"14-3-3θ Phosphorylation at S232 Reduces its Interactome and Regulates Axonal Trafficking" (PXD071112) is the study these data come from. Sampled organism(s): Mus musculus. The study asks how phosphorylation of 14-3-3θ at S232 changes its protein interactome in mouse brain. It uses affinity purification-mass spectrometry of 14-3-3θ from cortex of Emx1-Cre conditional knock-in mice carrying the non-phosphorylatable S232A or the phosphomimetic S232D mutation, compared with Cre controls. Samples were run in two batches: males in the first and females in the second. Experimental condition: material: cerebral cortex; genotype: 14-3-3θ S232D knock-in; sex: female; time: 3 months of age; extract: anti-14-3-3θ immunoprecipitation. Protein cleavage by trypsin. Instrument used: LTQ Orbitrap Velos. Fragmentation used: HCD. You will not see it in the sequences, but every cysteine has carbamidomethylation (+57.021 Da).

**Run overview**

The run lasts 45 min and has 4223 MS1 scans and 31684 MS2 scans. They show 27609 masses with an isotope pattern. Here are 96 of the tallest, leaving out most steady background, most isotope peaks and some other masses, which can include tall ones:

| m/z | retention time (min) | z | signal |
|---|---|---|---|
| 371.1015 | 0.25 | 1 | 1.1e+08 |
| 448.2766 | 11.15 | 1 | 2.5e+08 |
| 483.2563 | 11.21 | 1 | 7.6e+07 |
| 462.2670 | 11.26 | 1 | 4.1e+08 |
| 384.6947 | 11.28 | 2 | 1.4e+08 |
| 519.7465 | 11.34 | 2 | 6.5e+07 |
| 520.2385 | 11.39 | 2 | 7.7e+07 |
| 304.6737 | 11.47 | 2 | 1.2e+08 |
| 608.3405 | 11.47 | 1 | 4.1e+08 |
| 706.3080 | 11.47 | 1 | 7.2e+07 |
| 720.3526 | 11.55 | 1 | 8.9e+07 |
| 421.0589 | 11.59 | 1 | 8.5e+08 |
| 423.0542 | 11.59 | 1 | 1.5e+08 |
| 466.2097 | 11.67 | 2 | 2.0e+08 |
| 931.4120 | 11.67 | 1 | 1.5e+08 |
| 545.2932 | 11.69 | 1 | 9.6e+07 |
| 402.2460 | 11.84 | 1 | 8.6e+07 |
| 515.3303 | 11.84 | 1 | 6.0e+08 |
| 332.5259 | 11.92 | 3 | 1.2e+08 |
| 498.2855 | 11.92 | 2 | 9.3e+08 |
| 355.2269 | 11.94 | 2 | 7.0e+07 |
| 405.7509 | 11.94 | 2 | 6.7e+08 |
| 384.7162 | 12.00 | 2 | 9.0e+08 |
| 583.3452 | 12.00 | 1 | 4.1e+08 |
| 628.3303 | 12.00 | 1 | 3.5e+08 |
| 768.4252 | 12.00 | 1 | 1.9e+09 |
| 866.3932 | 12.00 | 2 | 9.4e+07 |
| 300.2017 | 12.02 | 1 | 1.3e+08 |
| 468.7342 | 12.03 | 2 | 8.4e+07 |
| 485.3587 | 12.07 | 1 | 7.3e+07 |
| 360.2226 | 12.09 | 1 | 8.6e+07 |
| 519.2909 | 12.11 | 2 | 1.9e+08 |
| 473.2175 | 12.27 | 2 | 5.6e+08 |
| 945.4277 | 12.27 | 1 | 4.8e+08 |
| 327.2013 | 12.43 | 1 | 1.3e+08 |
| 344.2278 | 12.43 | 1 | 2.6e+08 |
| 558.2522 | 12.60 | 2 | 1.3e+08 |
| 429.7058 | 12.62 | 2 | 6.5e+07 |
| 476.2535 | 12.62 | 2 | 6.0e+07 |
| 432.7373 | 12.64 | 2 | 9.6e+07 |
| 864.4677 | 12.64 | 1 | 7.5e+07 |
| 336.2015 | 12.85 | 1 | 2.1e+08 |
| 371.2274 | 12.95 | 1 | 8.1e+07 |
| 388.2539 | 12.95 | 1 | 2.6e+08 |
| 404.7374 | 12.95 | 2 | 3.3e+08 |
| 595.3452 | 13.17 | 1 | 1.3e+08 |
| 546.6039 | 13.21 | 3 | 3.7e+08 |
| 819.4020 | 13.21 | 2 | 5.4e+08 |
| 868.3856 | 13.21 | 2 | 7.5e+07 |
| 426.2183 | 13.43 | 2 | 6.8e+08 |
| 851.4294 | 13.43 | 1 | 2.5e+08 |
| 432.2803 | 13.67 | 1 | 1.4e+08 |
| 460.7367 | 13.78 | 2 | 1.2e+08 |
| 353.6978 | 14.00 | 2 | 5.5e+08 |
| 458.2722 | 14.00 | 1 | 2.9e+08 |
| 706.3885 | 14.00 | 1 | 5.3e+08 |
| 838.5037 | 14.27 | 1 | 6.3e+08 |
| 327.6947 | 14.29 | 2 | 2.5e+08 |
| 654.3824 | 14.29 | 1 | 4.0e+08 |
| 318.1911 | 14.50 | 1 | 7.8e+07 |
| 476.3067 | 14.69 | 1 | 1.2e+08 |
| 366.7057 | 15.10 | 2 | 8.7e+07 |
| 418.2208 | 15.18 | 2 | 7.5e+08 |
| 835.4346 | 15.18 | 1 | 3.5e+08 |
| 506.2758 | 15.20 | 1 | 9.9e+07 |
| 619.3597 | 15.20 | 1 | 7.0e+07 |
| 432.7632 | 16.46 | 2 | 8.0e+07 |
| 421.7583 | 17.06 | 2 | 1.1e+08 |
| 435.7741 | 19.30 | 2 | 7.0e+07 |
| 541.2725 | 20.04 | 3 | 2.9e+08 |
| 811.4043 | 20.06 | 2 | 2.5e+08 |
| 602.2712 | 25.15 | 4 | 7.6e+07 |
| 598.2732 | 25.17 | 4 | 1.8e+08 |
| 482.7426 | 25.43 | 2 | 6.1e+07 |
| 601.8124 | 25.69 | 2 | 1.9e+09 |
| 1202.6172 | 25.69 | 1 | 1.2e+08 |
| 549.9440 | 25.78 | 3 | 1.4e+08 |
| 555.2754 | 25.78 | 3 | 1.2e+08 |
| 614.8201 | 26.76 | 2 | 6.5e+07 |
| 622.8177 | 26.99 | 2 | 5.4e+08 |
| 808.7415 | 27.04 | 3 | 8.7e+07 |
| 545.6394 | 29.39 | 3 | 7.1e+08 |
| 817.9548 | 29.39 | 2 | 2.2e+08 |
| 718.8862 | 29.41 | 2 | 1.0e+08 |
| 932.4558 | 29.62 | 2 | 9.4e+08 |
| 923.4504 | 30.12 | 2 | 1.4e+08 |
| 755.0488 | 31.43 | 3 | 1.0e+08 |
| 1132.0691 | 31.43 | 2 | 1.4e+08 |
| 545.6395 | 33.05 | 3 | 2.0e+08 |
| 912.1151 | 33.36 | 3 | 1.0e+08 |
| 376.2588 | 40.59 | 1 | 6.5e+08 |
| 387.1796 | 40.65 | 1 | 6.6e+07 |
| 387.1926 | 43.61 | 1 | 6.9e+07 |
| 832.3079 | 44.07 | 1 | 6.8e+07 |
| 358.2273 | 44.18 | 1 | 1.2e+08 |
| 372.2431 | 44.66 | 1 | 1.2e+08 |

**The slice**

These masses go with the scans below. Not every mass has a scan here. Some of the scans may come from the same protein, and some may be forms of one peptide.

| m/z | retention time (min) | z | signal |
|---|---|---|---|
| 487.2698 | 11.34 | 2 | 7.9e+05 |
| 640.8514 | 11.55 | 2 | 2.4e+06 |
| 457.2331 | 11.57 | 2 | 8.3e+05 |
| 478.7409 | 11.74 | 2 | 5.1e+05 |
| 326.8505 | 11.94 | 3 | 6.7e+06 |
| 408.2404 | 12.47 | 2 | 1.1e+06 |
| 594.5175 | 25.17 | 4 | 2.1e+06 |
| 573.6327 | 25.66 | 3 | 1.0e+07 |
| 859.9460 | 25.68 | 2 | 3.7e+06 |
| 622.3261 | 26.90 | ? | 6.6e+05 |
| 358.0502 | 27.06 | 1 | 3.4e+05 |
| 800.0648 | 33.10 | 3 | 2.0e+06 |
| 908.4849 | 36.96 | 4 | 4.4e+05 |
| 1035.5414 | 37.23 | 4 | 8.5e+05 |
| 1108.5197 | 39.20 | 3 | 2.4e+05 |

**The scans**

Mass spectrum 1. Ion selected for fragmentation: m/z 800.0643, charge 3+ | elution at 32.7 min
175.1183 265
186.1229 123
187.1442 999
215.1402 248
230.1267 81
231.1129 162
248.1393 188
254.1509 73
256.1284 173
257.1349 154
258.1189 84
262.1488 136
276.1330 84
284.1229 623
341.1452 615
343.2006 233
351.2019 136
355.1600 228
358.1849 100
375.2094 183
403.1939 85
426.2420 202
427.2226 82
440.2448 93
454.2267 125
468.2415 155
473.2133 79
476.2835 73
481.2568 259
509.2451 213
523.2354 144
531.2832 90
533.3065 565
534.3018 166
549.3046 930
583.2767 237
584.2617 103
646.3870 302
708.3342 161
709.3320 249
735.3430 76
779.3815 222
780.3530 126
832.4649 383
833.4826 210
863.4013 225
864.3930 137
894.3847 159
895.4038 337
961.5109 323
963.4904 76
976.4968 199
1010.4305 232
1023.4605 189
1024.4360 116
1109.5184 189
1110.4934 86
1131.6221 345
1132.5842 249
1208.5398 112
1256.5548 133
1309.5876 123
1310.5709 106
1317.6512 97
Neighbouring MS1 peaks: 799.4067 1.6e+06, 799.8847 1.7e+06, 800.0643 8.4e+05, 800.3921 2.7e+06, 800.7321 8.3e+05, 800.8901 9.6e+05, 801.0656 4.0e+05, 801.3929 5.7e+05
Peptide candidates:
1) Q[Ammonia-loss]LFHPEQLITGKEDAANNYAR (very low)
Peaks accounted for: y1 = 175.1183 | b3-NH3 = 355.1600 | a4 = 481.2568 | b4 = 509.2451 | y6 = 708.3342 | b6 = 735.3430 | y7 = 779.3815 | b7 = 863.4013 | b8 = 976.4968 | y9 = 1023.4605 | y12 = 1309.5876

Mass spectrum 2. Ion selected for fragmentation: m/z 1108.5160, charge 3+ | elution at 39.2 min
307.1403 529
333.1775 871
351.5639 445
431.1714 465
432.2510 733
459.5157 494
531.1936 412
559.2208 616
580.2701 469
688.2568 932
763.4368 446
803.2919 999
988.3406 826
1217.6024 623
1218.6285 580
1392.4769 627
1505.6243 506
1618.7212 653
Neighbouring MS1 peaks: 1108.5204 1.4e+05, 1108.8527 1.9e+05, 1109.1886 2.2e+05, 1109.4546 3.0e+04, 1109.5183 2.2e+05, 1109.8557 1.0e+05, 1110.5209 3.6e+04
Peptide candidates:
1) M[Oxidation]T[Dehydrated]EAQEDGQSTSELIGQFGVGFYSAFLVADK (very low)
2) M[Oxidation]TEAQED[Dehydrated]GQSTSELIGQFGVGFYSAFLVADK (very low)
Peaks accounted for under the best match: y3 = 333.1775 | y4 = 432.2510 | b5 = 559.2208 | b6 = 688.2568 | y7 = 763.4368 | b7 = 803.2919 | y11 = 1217.6024 | b14 = 1505.6243 | b15 = 1618.7212

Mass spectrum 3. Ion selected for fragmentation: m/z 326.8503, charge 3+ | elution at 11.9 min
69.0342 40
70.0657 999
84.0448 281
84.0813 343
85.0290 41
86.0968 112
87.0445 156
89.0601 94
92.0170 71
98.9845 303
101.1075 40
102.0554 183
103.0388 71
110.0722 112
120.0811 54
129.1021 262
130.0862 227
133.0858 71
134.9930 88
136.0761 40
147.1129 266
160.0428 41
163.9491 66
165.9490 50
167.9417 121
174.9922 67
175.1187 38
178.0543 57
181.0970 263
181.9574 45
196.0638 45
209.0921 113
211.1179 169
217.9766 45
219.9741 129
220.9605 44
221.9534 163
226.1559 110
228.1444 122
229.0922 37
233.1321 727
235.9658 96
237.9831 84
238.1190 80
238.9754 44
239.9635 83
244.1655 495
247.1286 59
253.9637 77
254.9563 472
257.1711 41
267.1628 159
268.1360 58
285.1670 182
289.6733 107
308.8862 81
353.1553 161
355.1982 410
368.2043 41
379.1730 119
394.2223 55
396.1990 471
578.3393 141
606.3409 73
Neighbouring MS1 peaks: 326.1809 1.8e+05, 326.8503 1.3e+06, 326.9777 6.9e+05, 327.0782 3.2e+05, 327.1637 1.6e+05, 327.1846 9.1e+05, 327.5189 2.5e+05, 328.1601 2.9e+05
Peptide candidates:
1) ARGQ[Ammonia-loss]PLEPK (moderate)
Peaks accounted for: immonium P = 70.0657 | immonium E-H2O = 84.0448 | immonium K-NH3 = 84.0813 | immonium L/I = 86.0968 | immonium K = 101.1075 | immonium E = 102.0554 | y1-H2O = 129.1021 | y1-NH3 = 130.0862 | y1 = 147.1129 | b2-NH3 = 211.1179 | y2-H2O = 226.1559 | b2 = 228.1444 | y2 = 244.1655 | b5 2+ = 247.1286 | a3 = 257.1711 | b3 = 285.1670 | y3-H2O = 355.1982 | a4 = 368.2043 | b4-NH3 = 379.1730 | b4 = 396.1990 | a6 = 578.3393 | b6 = 606.3409

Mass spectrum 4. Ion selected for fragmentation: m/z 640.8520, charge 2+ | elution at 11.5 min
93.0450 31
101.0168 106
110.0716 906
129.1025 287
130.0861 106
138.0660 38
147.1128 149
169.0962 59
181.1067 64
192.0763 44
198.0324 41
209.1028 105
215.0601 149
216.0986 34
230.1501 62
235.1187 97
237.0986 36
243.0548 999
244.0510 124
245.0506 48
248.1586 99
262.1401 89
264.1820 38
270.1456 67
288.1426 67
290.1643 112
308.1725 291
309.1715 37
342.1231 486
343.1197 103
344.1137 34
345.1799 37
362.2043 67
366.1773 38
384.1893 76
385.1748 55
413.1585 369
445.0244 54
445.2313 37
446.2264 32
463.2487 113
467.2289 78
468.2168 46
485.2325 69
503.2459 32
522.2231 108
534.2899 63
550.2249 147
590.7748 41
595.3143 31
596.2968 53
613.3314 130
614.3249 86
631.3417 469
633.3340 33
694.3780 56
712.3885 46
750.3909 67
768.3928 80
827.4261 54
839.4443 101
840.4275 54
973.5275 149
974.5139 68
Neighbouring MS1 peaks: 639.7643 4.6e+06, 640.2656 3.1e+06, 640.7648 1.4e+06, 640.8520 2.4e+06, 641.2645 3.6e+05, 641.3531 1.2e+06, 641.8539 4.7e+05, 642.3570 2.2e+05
Peptide candidates:
1) VAHPATNTKVDK (very low)
Peaks accounted for: immonium H = 110.0716 | y1-H2O = 129.1025 | y1-NH3 = 130.0861 | y1 = 147.1128 | y2 = 262.1401 | int PAT = 270.1456 | b3-H2O = 290.1643 | b3 = 308.1725 | int PATN = 384.1893 | int PATNT = 485.2325 | int PATNTK = 613.3314 | y9 = 973.5275

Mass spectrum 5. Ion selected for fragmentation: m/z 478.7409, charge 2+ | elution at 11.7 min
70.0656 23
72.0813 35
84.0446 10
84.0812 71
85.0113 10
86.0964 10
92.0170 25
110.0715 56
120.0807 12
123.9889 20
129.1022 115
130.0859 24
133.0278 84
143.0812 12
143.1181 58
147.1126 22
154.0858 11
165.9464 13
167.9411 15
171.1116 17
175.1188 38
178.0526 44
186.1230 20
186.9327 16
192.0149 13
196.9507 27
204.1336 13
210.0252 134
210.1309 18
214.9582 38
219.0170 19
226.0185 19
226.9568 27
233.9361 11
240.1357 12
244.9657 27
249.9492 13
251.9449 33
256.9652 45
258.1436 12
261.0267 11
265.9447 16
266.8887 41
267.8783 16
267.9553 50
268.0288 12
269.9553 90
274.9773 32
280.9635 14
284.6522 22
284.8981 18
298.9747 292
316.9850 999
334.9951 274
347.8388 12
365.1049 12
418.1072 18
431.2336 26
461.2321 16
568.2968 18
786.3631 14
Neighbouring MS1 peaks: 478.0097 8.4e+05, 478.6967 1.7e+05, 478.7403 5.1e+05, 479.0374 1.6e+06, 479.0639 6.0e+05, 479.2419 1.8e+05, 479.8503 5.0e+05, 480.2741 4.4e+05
Peptide candidates:
1) AVSMHNAAR (high)
Peaks accounted for: immonium V = 72.0813 | immonium H = 110.0715 | a2 = 143.1181 | b2 = 171.1116 | y1 = 175.1188 | b3-H2O = 240.1357 | b3 = 258.1436 | y5 2+ = 284.6522 | y4 = 431.2336 | y5 = 568.2968 | y7 = 786.3631

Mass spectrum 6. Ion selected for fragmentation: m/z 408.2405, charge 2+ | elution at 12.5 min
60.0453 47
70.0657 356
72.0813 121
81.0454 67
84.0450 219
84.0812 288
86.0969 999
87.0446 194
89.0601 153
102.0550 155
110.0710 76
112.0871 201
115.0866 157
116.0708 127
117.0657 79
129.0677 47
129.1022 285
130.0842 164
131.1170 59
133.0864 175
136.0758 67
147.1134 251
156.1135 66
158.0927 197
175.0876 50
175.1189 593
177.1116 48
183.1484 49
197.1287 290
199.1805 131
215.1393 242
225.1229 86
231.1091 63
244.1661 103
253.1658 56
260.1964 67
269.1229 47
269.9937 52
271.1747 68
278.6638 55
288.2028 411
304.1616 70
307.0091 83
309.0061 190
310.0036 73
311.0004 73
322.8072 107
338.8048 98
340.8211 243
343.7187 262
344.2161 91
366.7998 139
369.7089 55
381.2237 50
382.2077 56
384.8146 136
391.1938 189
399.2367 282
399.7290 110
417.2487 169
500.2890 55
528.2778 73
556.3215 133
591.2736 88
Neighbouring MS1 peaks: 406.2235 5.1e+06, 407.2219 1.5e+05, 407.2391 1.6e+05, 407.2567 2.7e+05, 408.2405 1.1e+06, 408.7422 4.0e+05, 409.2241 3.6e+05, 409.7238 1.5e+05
Peptide candidates:
1) AAQKEIR (low)
Peaks accounted for: immonium E-H2O = 84.0450 | immonium K-NH3 = 84.0812 | immonium L/I = 86.0969 | immonium E = 102.0550 | immonium R-NH3 = 112.0871 | a2 = 115.0866 | y1-NH3 = 158.0927 | y1 = 175.1189 | y2-NH3 = 271.1747 | y2 = 288.2028 | b4-H2O = 381.2237 | b4-NH3 = 382.2077 | b4 = 399.2367 | precursor-NH3 2+ = 399.7290 | y3 = 417.2487 | b5 = 528.2778

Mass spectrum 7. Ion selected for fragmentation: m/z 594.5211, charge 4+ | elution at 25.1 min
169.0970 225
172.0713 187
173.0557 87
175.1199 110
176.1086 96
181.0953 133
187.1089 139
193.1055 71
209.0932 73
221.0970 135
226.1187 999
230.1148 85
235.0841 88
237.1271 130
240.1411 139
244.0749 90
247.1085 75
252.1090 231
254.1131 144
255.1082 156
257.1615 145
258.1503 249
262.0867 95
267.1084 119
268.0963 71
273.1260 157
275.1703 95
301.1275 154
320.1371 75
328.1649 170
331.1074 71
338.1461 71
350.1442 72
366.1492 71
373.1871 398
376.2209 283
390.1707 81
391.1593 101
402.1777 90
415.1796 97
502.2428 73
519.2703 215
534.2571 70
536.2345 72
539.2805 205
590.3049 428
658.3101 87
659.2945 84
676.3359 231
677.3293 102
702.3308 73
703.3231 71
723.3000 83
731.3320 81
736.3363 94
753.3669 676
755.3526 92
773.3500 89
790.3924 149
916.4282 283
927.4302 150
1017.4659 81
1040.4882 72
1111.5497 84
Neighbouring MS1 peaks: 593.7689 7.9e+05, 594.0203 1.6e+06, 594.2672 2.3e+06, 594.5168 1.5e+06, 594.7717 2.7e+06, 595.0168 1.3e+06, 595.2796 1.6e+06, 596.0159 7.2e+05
Peptide candidates:
1) GNVFSCSVM[Oxidation]HEALHNHYTQK (high)
Peaks accounted for: b2 = 172.0713 | y5 3+ = 226.1187 | b3-NH3 = 254.1131 | y2-H2O = 257.1615 | y2 = 275.1703 | int HEA-H2O = 320.1371 | int HEA = 338.1461 | y3 = 376.2209 | int HYT = 402.1777 | y4 = 539.2805 | y5 = 676.3359 | y19 3+ = 773.3500 | y6 = 790.3924 | y7 = 927.4302 | y9 = 1111.5497

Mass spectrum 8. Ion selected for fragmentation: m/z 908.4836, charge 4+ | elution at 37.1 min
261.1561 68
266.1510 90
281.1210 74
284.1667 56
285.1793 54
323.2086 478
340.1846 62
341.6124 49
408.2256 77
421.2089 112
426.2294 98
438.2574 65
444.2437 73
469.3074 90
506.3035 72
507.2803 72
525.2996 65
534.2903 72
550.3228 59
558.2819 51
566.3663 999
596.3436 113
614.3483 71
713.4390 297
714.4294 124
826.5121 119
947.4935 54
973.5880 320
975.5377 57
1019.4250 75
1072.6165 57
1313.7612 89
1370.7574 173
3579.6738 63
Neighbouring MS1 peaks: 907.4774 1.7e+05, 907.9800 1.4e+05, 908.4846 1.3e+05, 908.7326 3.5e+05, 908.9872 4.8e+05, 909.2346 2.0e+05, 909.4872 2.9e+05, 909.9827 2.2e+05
Peptide candidates: unassigned

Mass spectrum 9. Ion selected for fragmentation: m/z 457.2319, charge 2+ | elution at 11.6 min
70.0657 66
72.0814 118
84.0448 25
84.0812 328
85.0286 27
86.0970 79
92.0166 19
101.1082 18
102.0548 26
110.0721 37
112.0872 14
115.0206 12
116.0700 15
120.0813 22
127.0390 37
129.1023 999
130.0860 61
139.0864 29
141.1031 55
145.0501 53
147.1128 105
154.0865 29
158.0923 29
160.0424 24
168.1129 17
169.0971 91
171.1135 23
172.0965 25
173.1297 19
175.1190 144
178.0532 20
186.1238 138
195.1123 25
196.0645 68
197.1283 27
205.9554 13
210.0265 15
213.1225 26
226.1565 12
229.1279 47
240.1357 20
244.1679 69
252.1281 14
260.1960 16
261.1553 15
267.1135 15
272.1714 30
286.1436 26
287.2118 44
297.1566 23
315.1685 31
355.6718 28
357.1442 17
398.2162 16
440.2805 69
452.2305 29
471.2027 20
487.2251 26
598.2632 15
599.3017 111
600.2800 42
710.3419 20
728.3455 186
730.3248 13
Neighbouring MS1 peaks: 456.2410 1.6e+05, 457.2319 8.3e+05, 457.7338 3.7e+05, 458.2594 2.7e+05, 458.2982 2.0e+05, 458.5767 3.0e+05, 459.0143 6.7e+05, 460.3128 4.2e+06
Peptide candidates: no reliable match

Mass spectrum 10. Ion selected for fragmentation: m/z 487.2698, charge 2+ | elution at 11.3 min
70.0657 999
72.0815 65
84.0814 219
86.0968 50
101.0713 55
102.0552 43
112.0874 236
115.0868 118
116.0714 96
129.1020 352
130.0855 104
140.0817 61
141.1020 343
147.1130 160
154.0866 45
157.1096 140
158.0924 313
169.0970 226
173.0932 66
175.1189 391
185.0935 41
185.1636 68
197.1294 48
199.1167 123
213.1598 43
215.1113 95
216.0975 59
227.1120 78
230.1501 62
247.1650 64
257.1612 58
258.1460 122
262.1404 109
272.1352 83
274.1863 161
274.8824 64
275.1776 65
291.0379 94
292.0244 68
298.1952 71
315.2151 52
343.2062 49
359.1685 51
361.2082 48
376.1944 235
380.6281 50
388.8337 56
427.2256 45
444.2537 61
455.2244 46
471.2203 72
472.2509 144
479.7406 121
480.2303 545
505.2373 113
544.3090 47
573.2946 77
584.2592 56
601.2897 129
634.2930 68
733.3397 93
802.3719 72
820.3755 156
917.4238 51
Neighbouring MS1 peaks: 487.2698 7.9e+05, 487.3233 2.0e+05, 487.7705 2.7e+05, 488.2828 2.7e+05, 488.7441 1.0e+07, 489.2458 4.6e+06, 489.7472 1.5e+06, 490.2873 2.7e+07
Peptide candidates:
1) PATNTKVDK (low)
Peaks accounted for: immonium P = 70.0657 | immonium V = 72.0815 | immonium K-NH3 = 84.0814 | y1-H2O = 129.1020 | y1-NH3 = 130.0855 | a2 = 141.1020 | y1 = 147.1130 | b2 = 169.0970 | y2 = 262.1404 | y3 = 361.2082

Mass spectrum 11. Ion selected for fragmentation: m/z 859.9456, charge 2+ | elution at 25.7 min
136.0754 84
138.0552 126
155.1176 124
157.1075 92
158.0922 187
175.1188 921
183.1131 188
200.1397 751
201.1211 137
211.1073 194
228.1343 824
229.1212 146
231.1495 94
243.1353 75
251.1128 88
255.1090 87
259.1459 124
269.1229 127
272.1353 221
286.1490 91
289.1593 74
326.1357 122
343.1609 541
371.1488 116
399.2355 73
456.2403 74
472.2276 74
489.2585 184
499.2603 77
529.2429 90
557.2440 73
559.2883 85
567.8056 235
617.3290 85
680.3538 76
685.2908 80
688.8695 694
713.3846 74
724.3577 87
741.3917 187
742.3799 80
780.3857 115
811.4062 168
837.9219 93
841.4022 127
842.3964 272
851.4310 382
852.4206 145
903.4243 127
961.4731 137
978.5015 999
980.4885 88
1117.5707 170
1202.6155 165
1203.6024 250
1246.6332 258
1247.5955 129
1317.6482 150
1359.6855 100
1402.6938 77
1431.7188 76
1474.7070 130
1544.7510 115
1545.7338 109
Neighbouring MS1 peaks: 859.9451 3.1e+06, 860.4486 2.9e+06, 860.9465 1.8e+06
Peptide candidates:
1) NLDIERPTYTNLNR (very high)
Peaks accounted for: immonium Y = 136.0754 | y1-H2O = 157.1075 | y1-NH3 = 158.0922 | y1 = 175.1188 | a2 = 200.1397 | b2-NH3 = 211.1073 | b2 = 228.1343 | int IE = 243.1353 | y2-NH3 = 272.1353 | int ER = 286.1490 | y2 = 289.1593 | b3-NH3 = 326.1357 | b3 = 343.1609 | int IER = 399.2355 | b4 = 456.2403 | y4-NH3 = 499.2603 | y9-NH3 2+ = 559.2883 | y9 2+ = 567.8056 | y5 = 617.3290 | y11-NH3 2+ = 680.3538 | y11 2+ = 688.8695 | b6-NH3 = 724.3577 | b6 = 741.3917 | y6 = 780.3857 | precursor-NH3 2+ = 851.4310 | y8-NH3 = 961.4731 | y8 = 978.5015 | y9-NH3 = 1117.5707 | b10 = 1203.6024 | y10-NH3 = 1246.6332 | b11 = 1317.6482 | y11-NH3 = 1359.6855 | y12-NH3 = 1474.7070 | b13 = 1544.7510

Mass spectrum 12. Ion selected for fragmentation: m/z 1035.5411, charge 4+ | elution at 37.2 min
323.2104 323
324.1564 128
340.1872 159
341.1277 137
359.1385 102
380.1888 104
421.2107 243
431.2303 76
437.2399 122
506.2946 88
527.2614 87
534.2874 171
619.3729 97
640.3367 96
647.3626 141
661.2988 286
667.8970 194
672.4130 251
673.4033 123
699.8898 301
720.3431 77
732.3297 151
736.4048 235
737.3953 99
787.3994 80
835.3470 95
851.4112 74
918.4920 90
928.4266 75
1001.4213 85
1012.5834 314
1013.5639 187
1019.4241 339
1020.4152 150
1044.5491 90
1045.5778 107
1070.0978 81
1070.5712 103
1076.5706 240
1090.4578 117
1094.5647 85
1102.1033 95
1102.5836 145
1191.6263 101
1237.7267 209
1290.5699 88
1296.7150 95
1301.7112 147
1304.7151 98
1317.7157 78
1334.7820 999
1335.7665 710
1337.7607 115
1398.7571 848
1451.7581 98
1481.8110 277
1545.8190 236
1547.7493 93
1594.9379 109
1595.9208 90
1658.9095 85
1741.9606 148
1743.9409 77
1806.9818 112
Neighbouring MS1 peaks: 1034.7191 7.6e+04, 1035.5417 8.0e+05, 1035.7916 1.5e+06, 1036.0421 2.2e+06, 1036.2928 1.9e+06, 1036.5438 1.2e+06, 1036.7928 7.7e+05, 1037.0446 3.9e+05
Peptide candidates:
1) TVAPSTCSKPTCPPPELLGGPSVFIFPPKPKDTLM[Oxidation]ISR (low)
Peaks accounted for: int PPPEL = 534.2874 | y12 2+ = 699.8898 | y6 = 736.4048 | y7 = 851.4112 | y20-CH4SO 2+ = 1070.0978 | y9 = 1076.5706 | y20 2+ = 1102.1033 | b12 = 1290.5699 | y11 = 1301.7112 | y12 = 1398.7571 | y13 = 1545.8190 | y14 = 1658.9095

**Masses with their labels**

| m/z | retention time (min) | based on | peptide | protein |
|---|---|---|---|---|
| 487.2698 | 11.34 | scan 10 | PATNTKVDK (only a guess) | - |
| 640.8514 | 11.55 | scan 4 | VAHPATNTKVDK (only a guess) | - |
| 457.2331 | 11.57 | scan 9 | not assigned | - |
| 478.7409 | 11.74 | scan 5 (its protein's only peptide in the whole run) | AVSMHNAAR | Sh3bp5l (rests on one peptide) |
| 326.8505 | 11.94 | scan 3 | ARGQ[Ammonia-loss]PLEPK (uncertain) | - |
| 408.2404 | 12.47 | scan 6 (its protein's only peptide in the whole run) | AAQKEIR (uncertain) | Itpr2, if the peptide is right (rests on one peptide) |
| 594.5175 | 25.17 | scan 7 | GNVFSCSVM[Oxidation]HEALHNHYTQK | Anti-dectin-1 15E2 heavy chain (A0A097PUH2) |
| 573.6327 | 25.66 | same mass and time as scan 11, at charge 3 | NLDIERPTYTNLNR | Tuba1a (or a close relative) |
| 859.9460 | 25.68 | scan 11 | NLDIERPTYTNLNR | Tuba1a (or a close relative) |
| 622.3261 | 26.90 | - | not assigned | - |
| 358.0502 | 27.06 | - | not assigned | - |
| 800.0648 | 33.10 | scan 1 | Q[Ammonia-loss]LFHPEQLITGKEDAANNYAR (only a guess) | Tuba1a (or a close relative), if the peptide is right |
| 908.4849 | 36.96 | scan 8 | not assigned | - |
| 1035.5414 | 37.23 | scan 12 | TVAPSTCSKPTCPPPELLGGPSVFIFPPKPKDTLM[Oxidation]ISR (only a guess) | - |
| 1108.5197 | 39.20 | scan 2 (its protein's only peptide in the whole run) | M[Oxidation]T[Dehydrated]EAQEDGQSTSELIGQFGVGFYSAFLVADK (only a guess) | Hsp90b1, if the peptide is right (rests on one peptide) |